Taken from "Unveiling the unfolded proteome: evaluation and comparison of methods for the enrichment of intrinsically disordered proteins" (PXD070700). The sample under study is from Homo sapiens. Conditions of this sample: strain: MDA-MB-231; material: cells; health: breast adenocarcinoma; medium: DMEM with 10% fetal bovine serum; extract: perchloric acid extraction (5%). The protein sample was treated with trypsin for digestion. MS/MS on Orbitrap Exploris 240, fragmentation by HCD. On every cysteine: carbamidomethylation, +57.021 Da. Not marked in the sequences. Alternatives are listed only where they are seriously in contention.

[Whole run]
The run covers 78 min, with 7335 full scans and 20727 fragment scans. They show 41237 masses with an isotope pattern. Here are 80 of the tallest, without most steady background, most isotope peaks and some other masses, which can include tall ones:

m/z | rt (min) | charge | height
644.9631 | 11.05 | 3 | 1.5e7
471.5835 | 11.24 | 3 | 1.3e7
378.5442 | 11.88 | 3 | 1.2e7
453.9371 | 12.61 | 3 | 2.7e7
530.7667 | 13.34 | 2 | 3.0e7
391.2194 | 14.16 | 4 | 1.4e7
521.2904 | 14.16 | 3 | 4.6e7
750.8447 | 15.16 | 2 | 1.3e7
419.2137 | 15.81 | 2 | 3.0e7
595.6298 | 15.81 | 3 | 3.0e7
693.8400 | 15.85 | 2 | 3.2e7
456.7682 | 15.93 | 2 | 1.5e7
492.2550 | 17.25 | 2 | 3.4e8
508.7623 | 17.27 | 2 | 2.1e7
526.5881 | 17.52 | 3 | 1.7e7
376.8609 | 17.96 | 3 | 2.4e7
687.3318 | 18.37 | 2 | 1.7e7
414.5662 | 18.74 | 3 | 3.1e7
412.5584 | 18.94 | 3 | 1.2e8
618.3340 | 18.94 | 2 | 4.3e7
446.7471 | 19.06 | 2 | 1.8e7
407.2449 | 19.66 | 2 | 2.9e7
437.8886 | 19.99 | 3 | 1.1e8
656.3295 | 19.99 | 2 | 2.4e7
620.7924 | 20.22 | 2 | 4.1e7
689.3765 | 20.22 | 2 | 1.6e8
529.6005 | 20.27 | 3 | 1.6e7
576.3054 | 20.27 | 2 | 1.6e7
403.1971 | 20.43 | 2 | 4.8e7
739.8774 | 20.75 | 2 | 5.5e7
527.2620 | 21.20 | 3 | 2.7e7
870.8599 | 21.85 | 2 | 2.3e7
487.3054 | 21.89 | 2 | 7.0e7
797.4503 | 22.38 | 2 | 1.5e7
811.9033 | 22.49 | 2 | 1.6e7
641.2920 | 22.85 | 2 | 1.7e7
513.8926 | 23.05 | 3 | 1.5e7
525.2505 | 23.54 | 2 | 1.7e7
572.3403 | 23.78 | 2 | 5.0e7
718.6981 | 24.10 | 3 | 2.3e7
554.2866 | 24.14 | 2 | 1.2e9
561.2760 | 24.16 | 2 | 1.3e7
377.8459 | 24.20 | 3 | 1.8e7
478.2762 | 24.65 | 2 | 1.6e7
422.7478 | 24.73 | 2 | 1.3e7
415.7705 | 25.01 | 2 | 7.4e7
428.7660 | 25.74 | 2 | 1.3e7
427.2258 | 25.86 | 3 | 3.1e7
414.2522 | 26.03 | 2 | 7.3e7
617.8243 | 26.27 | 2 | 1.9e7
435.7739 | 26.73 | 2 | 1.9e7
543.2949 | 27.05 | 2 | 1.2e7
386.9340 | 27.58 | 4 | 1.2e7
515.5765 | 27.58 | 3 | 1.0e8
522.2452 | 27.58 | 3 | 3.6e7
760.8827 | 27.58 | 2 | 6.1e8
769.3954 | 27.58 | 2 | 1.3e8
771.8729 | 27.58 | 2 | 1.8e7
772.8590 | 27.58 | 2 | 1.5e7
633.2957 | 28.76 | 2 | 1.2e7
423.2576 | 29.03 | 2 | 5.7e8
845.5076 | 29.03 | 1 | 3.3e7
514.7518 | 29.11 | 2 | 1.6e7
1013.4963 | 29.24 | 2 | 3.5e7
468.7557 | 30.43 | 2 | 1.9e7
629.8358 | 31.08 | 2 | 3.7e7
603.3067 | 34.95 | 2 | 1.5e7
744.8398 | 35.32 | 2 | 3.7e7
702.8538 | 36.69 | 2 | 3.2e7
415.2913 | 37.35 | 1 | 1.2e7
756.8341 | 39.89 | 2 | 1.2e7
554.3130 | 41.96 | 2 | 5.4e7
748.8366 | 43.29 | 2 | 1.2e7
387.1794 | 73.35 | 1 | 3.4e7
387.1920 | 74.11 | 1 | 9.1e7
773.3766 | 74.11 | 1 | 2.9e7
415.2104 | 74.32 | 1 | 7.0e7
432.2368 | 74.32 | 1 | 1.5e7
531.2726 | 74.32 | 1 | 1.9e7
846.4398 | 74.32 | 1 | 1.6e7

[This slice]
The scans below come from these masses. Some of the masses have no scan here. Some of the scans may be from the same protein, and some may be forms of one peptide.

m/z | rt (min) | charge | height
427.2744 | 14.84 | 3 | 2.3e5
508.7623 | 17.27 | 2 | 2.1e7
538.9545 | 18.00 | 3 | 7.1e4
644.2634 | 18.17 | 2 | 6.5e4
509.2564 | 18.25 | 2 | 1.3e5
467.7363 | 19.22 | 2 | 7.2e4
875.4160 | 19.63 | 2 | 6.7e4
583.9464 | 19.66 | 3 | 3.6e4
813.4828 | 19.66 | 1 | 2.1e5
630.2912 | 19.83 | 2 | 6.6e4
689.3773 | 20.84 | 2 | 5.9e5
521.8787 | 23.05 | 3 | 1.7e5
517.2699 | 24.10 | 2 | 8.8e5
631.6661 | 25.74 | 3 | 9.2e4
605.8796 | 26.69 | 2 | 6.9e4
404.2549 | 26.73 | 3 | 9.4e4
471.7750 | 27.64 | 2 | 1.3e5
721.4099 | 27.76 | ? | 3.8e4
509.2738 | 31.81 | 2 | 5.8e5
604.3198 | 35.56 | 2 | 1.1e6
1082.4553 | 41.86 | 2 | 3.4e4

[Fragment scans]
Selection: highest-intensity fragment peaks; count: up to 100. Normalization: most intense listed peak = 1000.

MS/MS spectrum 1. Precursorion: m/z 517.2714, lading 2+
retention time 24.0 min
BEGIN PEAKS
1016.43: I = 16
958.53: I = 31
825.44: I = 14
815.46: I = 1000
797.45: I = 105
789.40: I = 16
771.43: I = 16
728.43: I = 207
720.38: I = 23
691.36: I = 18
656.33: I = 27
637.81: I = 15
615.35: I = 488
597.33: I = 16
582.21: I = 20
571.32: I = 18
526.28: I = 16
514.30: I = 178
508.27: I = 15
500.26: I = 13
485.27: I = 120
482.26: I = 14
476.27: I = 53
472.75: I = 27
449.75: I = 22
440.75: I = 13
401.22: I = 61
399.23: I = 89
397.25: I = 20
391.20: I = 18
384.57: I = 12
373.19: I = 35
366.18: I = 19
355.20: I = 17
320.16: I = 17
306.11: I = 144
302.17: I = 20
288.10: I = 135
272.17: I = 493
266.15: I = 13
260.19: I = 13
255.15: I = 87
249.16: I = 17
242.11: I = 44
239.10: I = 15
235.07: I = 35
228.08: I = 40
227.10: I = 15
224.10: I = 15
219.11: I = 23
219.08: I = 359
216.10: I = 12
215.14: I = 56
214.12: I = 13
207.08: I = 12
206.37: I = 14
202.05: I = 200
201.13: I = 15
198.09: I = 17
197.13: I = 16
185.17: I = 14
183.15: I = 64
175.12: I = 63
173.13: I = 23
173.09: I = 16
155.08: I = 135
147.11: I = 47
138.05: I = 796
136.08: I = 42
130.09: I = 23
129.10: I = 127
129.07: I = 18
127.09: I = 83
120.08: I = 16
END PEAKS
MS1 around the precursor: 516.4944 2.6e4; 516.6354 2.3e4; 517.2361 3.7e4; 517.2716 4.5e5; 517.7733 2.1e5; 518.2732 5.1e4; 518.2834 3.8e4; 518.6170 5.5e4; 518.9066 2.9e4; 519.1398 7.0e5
Best candidate: AM[+15.9949]SLTIEPR - very strong, 99%
Labelled peaks: 155.08 = b2-CH4SO, 173.13 = internal-SL-CO, 175.12 = y1, 197.13 = internal-LT-H2O, 201.13 = internal-SL, 207.08 = internal-M[+15.9949]S-CO, 215.14 = internal-LT, 219.08 = b2, 227.10 = internal-EP, 235.07 = internal-M[+15.9949]S, 242.11 = b3-CH4SO, 255.15 = y2-NH3, 272.17 = y2, 288.10 = b3-H2O, 306.11 = b3, 355.20 = b4-CH4SO, 399.23 = y7-H2O^2, 401.22 = y3, 472.75 = y8-H2O^2, 485.27 = p-CH4SO^2, 514.30 = y4, 597.33 = y5-H2O, 615.35 = y5, 728.43 = y6, 797.45 = y7-H2O, 815.46 = y7

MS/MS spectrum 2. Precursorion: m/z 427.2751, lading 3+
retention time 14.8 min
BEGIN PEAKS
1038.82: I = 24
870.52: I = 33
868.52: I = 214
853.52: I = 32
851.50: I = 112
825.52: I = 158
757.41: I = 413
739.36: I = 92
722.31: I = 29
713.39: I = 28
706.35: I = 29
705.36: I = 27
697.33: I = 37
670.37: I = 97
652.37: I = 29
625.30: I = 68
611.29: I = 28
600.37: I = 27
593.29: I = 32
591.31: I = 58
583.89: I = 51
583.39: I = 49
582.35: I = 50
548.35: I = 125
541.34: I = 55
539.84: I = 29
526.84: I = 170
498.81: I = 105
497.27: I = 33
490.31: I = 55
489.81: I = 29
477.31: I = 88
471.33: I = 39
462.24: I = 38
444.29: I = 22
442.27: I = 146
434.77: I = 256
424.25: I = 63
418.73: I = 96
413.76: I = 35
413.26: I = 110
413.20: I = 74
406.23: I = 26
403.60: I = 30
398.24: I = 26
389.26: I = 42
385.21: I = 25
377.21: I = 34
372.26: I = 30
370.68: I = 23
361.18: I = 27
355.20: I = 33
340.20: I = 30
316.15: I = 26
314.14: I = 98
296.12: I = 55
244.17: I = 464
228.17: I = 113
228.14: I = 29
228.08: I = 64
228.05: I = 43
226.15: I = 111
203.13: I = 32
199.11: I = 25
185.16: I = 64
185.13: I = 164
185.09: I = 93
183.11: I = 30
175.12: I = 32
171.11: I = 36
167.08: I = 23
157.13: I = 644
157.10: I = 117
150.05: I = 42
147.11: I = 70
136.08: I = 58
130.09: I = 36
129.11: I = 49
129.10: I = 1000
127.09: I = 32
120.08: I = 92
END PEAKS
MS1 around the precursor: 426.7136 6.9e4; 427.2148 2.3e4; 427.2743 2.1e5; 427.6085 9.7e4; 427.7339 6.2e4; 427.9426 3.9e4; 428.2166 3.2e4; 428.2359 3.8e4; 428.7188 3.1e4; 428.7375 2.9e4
Best candidate: ALVKPK[+43.0058]EVKPK - strong, 85%
Labelled peaks: 129.10 = y1-H2O, 130.09 = y1-NH3, 147.11 = y1, 157.13 = a2, 185.13 = b2, 226.15 = y2-H2O, 244.17 = y2, 372.26 = y3, 403.60 = y10^3, 434.77 = y7^2, 471.33 = y4, 489.81 = y8-H2O^2, 497.27 = internal-PK[+43.0058]EV, 498.81 = y8^2, 548.35 = y9^2, 600.37 = y5, 851.50 = y7-NH3, 868.52 = y7

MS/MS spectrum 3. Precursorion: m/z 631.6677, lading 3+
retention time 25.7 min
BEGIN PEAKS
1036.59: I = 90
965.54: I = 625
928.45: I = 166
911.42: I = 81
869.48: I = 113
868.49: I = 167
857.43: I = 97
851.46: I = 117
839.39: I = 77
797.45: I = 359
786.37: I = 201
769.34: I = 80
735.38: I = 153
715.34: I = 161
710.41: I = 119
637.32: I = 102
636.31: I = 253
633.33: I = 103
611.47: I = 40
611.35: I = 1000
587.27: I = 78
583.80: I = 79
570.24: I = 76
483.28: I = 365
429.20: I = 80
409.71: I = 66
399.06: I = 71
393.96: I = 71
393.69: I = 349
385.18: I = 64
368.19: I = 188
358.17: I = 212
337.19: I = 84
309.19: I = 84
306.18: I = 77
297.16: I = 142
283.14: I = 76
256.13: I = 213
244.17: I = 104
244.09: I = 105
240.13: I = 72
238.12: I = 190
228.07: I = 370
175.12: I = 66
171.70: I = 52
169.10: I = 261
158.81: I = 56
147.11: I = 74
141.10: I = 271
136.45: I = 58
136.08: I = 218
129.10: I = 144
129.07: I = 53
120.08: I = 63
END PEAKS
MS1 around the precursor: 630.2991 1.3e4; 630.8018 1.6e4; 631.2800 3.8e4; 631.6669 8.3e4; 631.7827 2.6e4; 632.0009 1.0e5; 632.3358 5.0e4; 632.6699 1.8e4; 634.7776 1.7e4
Best candidate: DQTK[+43.0058]AQAAAPASVPAQAPK - weak, 55%
Labelled peaks: 129.10 = y1-H2O, 141.10 = internal-AP-CO, 147.11 = y1, 169.10 = internal-AP, 238.12 = internal-PAS-H2O, 240.13 = internal-AAP, 244.09 = b2, 244.17 = y2, 256.13 = internal-PAS, 297.16 = internal-PAQ, 306.18 = y6^2, 358.17 = b6^2, 368.19 = internal-PAQA, 385.18 = b7-NH3^2, 393.69 = b7^2, 429.20 = b8^2, 483.28 = y10^2, 570.24 = b5-NH3, 587.27 = b5, 611.35 = y6, 710.41 = y7, 715.34 = b6, 769.34 = b7-NH3, 786.37 = b7, 797.45 = y8, 839.39 = b8-H2O, 851.46 = y9-NH3, 857.43 = b8, 868.49 = y9, 911.42 = b9-NH3, 928.45 = b9, 965.54 = y10, 1036.59 = y11

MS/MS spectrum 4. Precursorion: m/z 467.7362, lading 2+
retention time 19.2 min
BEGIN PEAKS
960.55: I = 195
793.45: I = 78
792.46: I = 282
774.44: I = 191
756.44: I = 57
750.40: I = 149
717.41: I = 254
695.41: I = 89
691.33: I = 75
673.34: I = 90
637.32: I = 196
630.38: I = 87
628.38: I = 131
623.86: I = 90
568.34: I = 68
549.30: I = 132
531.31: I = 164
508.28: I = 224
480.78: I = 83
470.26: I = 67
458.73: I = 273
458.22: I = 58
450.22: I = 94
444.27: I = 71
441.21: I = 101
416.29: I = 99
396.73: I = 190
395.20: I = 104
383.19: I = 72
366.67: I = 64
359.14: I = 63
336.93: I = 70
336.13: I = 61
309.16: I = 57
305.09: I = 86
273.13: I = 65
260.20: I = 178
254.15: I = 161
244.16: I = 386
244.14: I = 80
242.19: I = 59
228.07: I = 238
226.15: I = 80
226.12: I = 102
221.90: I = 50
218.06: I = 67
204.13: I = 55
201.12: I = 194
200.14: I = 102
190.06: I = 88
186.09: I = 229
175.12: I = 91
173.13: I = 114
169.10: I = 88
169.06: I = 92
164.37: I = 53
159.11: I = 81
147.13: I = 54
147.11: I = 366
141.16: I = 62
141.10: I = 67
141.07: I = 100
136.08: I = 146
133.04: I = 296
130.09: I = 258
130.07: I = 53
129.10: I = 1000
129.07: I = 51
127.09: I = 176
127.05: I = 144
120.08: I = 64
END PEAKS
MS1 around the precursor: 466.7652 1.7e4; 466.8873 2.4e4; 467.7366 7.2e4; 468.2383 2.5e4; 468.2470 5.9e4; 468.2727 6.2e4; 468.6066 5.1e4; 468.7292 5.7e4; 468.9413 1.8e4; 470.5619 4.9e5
Best candidate: CGSVDGVIK - very strong, 99%
Labelled peaks: 129.10 = y1-H2O, 130.09 = y1-NH3, 133.04 = a1, 147.11 = y1, 190.06 = a2, 218.06 = b2, 242.19 = y2-H2O, 260.20 = y2, 305.09 = b3, 416.29 = y4, 458.73 = p-H2O^2, 531.31 = y5, 630.38 = y6, 717.41 = y7, 756.44 = y8-H2O, 774.44 = y8

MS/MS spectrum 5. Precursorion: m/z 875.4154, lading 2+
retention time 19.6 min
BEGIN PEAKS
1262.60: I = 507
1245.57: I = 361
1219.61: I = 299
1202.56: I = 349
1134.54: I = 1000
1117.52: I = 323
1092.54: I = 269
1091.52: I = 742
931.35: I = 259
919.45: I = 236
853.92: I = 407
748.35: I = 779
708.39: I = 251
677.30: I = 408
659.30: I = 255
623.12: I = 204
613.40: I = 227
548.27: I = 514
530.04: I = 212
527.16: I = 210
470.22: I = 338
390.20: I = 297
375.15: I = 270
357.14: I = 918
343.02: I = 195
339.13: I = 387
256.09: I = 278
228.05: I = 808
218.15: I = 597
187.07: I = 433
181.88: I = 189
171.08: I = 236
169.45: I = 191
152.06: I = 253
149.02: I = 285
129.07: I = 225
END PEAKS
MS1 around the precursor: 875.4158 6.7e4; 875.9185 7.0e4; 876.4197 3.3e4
Best candidate: DASTLQSQK[+43.0058]AEGTGDAK - strong, 90%
Labelled peaks: 187.07 = b2, 218.15 = y2, 256.09 = b3-H2O, 357.14 = b4-H2O, 375.15 = b4, 390.20 = y4, 470.22 = b5-H2O, 548.27 = y6, 659.30 = y7-H2O, 677.30 = y7, 748.35 = y8, 919.45 = y9, 1117.52 = y11-NH3, 1134.54 = y11, 1202.56 = b11, 1245.57 = y12-NH3, 1262.60 = y12

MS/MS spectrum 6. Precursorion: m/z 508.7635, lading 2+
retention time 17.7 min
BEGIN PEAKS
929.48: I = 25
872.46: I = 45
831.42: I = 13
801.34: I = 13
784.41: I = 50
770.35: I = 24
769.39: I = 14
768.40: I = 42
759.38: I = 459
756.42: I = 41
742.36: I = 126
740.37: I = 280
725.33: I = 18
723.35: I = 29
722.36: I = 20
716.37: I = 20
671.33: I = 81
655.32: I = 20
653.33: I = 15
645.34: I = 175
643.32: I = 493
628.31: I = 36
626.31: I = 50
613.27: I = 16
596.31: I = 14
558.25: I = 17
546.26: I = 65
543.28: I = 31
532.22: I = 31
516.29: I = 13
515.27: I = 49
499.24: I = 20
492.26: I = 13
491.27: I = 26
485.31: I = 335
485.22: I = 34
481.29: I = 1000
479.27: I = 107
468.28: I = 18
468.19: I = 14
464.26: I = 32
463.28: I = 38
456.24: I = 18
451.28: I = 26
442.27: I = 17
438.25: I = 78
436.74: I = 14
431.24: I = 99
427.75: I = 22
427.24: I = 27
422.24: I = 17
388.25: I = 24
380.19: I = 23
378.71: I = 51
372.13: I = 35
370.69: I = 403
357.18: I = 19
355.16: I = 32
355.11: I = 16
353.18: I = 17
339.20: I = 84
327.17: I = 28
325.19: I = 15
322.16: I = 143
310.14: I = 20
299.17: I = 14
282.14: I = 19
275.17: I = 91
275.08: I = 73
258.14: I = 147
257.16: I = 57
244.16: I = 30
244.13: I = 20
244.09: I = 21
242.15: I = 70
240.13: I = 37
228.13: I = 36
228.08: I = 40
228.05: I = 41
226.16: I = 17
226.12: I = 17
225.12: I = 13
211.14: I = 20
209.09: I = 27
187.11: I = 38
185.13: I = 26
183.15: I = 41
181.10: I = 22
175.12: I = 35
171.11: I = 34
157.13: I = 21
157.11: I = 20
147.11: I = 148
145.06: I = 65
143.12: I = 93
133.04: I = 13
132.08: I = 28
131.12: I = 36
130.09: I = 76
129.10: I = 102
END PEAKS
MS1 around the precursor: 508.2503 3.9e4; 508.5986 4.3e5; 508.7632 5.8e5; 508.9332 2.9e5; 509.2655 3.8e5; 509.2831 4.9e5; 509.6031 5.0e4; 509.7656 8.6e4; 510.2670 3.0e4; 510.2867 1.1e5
Best candidate: SGINCPIQK - very strong, 99%
Labelled peaks: 129.10 = y1-H2O, 130.09 = y1-NH3, 133.04 = C(cam) immonium, 145.06 = b2, 147.11 = y1, 240.13 = b3-H2O, 257.16 = y2-H2O, 258.14 = b3, 275.17 = y2, 339.20 = internal-PIQ, 355.16 = b4-NH3, 372.13 = internal-NCP, 380.19 = y6^2, 388.25 = y3, 436.74 = y7^2, 468.28 = y4-NH3, 485.22 = internal-INCP, 485.31 = y4, 532.22 = b5, 628.31 = y5-NH3, 645.34 = y5, 725.33 = b7-NH3, 742.36 = b7, 759.38 = y6, 872.46 = y7, 929.48 = y8

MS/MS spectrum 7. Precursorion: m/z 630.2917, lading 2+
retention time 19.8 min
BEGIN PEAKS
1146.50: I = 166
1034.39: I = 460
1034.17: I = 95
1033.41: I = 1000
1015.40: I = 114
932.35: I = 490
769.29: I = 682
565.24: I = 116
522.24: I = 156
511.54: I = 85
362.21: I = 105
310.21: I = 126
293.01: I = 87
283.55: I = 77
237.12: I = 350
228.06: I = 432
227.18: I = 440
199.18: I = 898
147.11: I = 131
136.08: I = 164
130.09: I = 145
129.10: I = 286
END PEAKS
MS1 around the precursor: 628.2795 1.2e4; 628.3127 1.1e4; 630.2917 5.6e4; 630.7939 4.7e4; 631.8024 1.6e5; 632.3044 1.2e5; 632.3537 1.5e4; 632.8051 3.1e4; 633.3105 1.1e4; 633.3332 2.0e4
Best candidate: ILTYSCCSQK - very strong, 99%
Labelled peaks: 129.10 = y1-H2O, 130.09 = y1-NH3, 136.08 = Y immonium, 147.11 = y1, 199.18 = a2, 227.18 = b2, 310.21 = b3-H2O, 362.21 = y3, 522.24 = y4, 565.24 = y9-NH3^2, 769.29 = y6, 932.35 = y7, 1015.40 = y8-H2O, 1033.41 = y8, 1146.50 = y9

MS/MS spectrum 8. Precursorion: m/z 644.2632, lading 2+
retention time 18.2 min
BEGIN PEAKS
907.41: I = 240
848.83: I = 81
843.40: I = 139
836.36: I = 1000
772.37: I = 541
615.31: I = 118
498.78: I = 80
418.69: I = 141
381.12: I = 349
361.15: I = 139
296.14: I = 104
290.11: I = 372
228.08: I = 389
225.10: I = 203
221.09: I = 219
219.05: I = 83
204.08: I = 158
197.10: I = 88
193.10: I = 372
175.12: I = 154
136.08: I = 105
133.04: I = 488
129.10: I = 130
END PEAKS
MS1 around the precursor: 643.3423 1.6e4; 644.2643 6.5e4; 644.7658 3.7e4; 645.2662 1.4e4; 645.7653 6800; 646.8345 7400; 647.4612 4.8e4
Best candidate: GYCAPGM[+15.9949]ECVK - strong, 90%
Labelled peaks: 129.10 = y1-H2O, 133.04 = C(cam) immonium, 136.08 = Y immonium, 193.10 = a2, 221.09 = b2, 361.15 = y6-H2O^2, 381.12 = b3, 418.69 = y7^2, 772.37 = y7-CH4SO, 836.36 = y7, 843.40 = y8-CH4SO, 907.41 = y8

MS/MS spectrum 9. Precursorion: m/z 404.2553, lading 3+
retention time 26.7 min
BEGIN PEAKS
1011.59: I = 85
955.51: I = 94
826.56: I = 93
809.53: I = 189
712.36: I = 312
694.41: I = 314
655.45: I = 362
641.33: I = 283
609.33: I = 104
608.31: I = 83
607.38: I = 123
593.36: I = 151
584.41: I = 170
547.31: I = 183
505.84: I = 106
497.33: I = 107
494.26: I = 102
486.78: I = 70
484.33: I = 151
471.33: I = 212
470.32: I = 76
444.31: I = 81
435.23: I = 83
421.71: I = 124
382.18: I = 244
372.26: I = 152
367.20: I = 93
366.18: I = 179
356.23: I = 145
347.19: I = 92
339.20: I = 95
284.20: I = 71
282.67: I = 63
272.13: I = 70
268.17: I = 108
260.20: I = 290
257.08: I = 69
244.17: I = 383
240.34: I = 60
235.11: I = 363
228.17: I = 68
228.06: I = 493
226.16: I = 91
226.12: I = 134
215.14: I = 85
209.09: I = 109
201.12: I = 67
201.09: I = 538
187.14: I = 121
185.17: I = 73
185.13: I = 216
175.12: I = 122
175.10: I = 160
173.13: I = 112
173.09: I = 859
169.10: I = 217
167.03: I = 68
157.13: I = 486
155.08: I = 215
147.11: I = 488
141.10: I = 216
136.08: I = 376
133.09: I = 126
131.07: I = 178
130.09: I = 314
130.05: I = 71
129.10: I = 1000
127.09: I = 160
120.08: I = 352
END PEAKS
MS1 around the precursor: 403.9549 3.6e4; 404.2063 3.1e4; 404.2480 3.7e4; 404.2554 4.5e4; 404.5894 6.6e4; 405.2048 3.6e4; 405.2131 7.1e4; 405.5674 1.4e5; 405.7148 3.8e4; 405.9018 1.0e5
Best candidate: AEAIK[+43.0058]ALVKPK - strong, 90%
Labelled peaks: 129.10 = y1-H2O, 130.09 = y1-NH3, 147.11 = y1, 173.09 = a2, 201.09 = b2, 226.16 = y2-H2O, 244.17 = y2, 284.20 = y5-NH3^2, 356.23 = internal-AIK[+43.0058], 367.20 = b4-H2O, 372.26 = y3, 470.32 = y8^2, 471.33 = y4, 497.33 = y9-NH3^2, 505.84 = y9^2, 584.41 = y5, 609.33 = b6-H2O, 655.45 = y6, 809.53 = y7-NH3, 826.56 = y7

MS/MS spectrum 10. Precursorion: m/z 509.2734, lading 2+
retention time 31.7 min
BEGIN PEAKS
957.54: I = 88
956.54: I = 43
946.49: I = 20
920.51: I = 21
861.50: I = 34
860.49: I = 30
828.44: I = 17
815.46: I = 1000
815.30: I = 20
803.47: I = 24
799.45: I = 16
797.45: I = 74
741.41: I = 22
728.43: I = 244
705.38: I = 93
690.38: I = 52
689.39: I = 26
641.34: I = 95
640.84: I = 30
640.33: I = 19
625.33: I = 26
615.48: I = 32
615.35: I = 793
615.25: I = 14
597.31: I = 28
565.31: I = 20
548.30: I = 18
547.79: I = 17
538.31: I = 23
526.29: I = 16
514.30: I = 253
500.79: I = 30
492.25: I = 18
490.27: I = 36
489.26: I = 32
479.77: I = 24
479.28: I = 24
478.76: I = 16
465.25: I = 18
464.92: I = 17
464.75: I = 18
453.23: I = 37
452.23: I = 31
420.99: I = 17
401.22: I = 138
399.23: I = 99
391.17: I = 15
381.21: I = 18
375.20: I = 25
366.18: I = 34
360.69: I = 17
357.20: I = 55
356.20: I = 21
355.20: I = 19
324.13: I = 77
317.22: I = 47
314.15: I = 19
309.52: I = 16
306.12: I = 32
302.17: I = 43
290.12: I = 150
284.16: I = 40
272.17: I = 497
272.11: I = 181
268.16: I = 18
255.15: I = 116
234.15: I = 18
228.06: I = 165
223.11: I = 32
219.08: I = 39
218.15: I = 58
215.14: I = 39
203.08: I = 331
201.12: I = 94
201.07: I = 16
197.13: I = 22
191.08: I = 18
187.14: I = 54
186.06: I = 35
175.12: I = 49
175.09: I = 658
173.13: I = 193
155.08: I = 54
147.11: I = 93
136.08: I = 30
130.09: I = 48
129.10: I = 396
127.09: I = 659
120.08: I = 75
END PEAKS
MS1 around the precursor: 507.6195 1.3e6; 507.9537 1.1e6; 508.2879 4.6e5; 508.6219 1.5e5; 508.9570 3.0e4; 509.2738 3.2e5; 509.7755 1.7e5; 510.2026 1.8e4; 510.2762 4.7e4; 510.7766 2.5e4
Against scan 1, the neutral mass is about 16.00 Da lighter. The peaks in common include that scan's y1, y2, y3, y4, y5, y6 and y7. Shifted by that mass: that scan's b2 to 203.08, b3 to 290.12.
Best candidate: AMSLTIEPR - very strong, 99%
Labelled peaks: 173.13 = internal-SL-CO, 175.09 = a2, 175.12 = y1, 187.14 = internal-LT-CO, 191.08 = internal-MS-CO, 197.13 = internal-LT-H2O, 201.07 = internal-MS-H2O, 201.12 = internal-SL, 203.08 = b2, 215.14 = internal-LT, 219.08 = internal-MS, 255.15 = y2-NH3, 272.11 = b3-H2O, 272.17 = y2, 284.16 = internal-SLT-H2O, 290.12 = b3, 302.17 = internal-SLT, 399.23 = y7-H2O^2, 401.22 = y3, 464.75 = y8-H2O^2, 465.25 = y8-H2O^2+i, 514.30 = y4, 615.35 = y5, 728.43 = y6, 797.45 = y7-H2O, 815.46 = y7

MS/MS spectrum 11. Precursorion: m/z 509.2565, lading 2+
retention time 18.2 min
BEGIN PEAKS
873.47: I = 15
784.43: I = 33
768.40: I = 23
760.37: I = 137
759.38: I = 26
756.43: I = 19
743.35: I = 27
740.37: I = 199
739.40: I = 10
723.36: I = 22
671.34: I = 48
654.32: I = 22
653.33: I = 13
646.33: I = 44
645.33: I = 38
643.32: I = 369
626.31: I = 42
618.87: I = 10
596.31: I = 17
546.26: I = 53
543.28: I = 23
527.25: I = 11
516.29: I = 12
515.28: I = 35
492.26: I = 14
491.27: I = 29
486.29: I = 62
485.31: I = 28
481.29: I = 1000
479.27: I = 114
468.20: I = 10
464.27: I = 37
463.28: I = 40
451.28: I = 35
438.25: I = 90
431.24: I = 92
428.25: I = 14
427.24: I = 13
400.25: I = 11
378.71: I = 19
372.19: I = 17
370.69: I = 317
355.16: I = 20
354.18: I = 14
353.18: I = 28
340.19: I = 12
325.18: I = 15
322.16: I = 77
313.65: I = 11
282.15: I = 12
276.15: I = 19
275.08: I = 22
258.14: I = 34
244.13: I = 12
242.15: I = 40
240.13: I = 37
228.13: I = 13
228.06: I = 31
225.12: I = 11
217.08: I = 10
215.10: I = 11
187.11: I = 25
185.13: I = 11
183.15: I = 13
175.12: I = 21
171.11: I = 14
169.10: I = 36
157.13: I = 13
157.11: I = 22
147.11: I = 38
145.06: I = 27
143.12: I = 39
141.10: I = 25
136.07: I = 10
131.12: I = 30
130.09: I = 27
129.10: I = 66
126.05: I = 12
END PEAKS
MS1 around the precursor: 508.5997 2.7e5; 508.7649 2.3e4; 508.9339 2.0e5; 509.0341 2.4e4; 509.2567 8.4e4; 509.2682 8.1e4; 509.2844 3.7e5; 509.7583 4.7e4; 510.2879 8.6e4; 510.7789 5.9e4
Against scan 6, this peptide measures about 0.99 Da heavier. The peaks in common include scan 6's b2, b3 and y1. Shifted by that mass: that scan's y2 to 276.15, y4 to 486.29, y5 to 646.33, y6 to 760.37, y7 to 873.47.
Best candidate: SGINCPIQ[+0.9840]K - strong, 85%
Labelled peaks: 129.10 = y1-H2O, 130.09 = y1-NH3, 145.06 = b2, 147.11 = y1, 240.13 = b3-H2O, 258.14 = b3, 276.15 = y2, 354.18 = b4-H2O, 355.16 = b4-NH3, 372.19 = b4, 486.29 = y4, 646.33 = y5, 743.35 = y6-NH3, 760.37 = y6, 873.47 = y7

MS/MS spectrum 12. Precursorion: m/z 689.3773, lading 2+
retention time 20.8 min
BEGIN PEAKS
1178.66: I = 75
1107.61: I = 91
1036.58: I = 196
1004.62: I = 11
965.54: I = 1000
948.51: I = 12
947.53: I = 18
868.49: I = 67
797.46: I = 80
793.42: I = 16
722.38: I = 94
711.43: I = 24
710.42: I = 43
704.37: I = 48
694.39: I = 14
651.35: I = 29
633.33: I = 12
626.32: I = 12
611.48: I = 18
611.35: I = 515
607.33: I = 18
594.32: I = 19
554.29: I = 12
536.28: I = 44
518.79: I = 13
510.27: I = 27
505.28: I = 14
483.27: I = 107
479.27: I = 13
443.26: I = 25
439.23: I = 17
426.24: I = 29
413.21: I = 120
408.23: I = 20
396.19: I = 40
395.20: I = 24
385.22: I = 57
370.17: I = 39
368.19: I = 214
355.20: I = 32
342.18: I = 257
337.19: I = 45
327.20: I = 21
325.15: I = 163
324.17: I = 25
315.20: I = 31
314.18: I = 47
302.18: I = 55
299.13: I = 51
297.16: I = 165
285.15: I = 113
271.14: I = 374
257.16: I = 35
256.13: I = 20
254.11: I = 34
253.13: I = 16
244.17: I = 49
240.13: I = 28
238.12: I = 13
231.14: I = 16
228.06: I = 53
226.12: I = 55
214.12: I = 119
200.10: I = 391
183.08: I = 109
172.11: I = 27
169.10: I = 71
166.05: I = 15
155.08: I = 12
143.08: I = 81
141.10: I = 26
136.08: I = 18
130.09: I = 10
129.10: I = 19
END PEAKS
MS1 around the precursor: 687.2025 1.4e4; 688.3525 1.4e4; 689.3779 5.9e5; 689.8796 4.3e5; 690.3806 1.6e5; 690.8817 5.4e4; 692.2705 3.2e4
Best candidate: AQAAAPASVPAQAPK - very strong, 99%
Labelled peaks: 129.10 = y1-H2O, 130.09 = y1-NH3, 141.10 = internal-AP-CO, 143.08 = internal-AA, 169.10 = internal-AP, 172.11 = a2, 183.08 = b2-NH3, 200.10 = b2, 214.12 = internal-AAA, 238.12 = internal-PAS-H2O, 240.13 = internal-AAP, 244.17 = y2, 253.13 = b3-H2O, 254.11 = b3-NH3, 256.13 = internal-PAS, 271.14 = b3, 297.16 = internal-PAQ, 314.18 = a4, 315.20 = y3, 324.17 = b4-H2O, 325.15 = b4-NH3, 342.18 = b4, 355.20 = internal-PASV, 368.19 = internal-PAQA, 385.22 = a5, 395.20 = b5-H2O, 396.19 = b5-NH3, 413.21 = b5, 426.24 = y4-NH3, 443.26 = y4, 483.27 = y10^2, 510.27 = b6, 518.79 = y11^2, 594.32 = y6-NH3, 611.35 = y6, 710.42 = y7, 797.46 = y8, 868.49 = y9, 947.53 = y10-H2O, 948.51 = y10-NH3, 965.54 = y10, 1036.58 = y11, 1107.61 = y12, 1178.66 = y13

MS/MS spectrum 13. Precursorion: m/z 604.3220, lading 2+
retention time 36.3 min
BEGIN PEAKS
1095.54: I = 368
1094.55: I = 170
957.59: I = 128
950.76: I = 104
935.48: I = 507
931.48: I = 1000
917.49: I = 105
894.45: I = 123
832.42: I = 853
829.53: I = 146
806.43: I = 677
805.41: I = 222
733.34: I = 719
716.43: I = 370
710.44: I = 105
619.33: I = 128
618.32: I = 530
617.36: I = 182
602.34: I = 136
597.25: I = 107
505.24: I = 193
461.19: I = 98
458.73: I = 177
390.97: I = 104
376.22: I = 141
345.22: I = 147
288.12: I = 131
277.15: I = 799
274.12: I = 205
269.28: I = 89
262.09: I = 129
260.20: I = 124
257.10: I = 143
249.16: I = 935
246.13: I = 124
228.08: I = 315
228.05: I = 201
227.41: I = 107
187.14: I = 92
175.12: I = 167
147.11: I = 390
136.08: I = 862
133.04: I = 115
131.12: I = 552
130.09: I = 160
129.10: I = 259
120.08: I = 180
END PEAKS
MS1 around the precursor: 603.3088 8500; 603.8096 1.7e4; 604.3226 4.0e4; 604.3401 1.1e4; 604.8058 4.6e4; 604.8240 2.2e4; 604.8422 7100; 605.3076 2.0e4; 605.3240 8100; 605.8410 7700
Best candidate: IYVVDLSNER - very strong, 99%
Labelled peaks: 136.08 = Y immonium, 175.12 = y1, 249.16 = a2, 277.15 = b2, 376.22 = b3, 505.24 = y4, 618.32 = y5, 733.34 = y6, 832.42 = y7, 931.48 = y8, 1094.55 = y9

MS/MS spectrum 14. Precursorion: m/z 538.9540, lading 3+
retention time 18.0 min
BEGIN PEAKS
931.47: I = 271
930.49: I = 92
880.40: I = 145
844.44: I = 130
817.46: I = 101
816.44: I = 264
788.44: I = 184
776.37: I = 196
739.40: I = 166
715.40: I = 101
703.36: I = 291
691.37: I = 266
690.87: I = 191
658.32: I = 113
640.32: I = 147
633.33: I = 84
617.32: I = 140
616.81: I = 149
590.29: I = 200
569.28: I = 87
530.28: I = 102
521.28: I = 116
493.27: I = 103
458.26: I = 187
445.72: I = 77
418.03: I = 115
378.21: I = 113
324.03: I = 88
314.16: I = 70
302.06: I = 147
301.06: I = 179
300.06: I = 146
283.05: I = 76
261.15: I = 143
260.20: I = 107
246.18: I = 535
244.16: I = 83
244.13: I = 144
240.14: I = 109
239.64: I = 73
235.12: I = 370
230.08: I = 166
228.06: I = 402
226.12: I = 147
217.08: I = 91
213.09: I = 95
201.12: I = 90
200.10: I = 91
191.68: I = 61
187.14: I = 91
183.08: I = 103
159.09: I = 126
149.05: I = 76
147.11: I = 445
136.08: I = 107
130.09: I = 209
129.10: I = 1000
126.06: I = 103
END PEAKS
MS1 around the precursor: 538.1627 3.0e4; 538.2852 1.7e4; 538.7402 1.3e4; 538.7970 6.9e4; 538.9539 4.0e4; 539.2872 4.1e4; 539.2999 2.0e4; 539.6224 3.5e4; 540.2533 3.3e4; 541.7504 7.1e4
Best candidate: HPPPAASLEEKPDVK - very strong, 99%
Labelled peaks: 129.10 = y1-H2O, 130.09 = y1-NH3, 147.11 = y1, 235.12 = b2, 240.14 = internal-PAA, 246.18 = y2, 314.16 = b3-H2O, 458.26 = y4, 493.27 = y14^3, 633.33 = y12-H2O^2, 640.32 = b7-H2O, 658.32 = b7, 690.87 = y13^2, 691.37 = y13^2+i, 715.40 = y6, 739.40 = y14^2, 844.44 = y7

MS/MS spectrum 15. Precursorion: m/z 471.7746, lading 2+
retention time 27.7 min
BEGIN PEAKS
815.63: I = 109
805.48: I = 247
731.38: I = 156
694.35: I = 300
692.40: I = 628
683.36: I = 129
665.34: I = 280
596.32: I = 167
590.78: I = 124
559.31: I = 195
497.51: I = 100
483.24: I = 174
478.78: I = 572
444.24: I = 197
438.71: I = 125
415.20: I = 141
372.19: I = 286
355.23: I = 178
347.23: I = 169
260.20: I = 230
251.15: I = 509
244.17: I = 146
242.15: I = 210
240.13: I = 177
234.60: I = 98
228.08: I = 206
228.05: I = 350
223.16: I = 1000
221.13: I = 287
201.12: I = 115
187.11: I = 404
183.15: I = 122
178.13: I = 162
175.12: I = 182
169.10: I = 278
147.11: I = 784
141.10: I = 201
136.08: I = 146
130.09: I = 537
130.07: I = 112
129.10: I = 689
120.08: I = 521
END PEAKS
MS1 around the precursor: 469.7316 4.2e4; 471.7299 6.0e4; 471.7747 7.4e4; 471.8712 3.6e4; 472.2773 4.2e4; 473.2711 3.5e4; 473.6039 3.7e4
Best candidate: HITMLSIK - very strong, 99%
Labelled peaks: 129.10 = y1-H2O, 130.09 = y1-NH3, 147.11 = y1, 201.12 = internal-LS, 223.16 = a2, 251.15 = b2, 260.20 = y2, 347.23 = y3, 483.24 = b4, 596.32 = b5, 665.34 = b6-H2O, 683.36 = b6, 692.40 = y6, 805.48 = y7

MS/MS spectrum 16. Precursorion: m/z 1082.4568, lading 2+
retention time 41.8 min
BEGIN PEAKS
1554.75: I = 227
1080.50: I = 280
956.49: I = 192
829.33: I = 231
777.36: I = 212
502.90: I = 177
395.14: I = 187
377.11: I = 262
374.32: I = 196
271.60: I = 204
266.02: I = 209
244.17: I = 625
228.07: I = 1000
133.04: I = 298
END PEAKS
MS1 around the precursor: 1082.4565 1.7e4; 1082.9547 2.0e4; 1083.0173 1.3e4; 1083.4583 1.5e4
Best candidate: SFCTDPASM[+15.9949]ASFDCEVVPK - weak, 60%
Labelled peaks: 133.04 = C(cam) immonium, 244.17 = y2, 377.11 = internal-CTD, 395.14 = b3, 777.36 = y14^2, 1080.50 = y9

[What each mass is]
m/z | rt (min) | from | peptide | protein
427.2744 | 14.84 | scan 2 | ALVKPK[+43.0058]EVKPK | RPL29
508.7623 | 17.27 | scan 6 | SGINCPIQK | NPC2
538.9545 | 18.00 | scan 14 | HPPPAASLEEKPDVK | SPATA33
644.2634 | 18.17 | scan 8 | GYCAPGM[+15.9949]ECVK | IGFBP7
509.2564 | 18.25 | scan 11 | SGINCPIQ[+0.9840]K | NPC2
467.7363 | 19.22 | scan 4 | CGSVDGVIK | NPC2
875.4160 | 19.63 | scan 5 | DASTLQSQK[+43.0058]AEGTGDAK | HMGN4
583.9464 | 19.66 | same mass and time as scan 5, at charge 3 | DASTLQSQK[+43.0058]AEGTGDAK | HMGN4
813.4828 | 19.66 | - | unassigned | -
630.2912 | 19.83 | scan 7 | ILTYSCCSQK | SLC15A4
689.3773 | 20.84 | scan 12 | AQAAAPASVPAQAPK | RPL29
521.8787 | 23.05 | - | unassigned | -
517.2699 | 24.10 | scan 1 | AM[+15.9949]SLTIEPR | CDCP1
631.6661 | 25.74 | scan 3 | DQTK[+43.0058]AQAAAPASVPAQAPK (uncertain) | RPL29, if the peptide is right
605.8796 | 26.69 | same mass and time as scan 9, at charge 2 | AEAIK[+43.0058]ALVKPK | RPL29
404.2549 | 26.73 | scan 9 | AEAIK[+43.0058]ALVKPK | RPL29
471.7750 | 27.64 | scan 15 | HITMLSIK | CDCP1
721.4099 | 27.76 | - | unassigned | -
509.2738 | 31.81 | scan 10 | AMSLTIEPR | CDCP1
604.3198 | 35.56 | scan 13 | IYVVDLSNER | CDCP1
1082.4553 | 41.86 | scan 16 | SFCTDPASM[+15.9949]ASFDCEVVPK (uncertain) | PTPRJ, if the peptide is right

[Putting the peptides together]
- Scans 1, 10, 13 and 15: 3 peptides of CUB domain-containing protein 1 (CDCP1, Q9H5V8). These scans cover residues 64-71 and 344-362 of its 836 residues.
- Scans 2, 9 and 12: 3 peptides of Large ribosomal subunit protein eL29 (RPL29, P47914). These scans cover residues 69-84 and 135-149 of its 159 residues. Scan 3 may belong here too.
- Scans 4, 6 and 11: 2 peptides of NPC intracellular cholesterol transporter 2 (NPC2, P61916). These scans cover residues 27-35 and 95-103 of its 151 residues.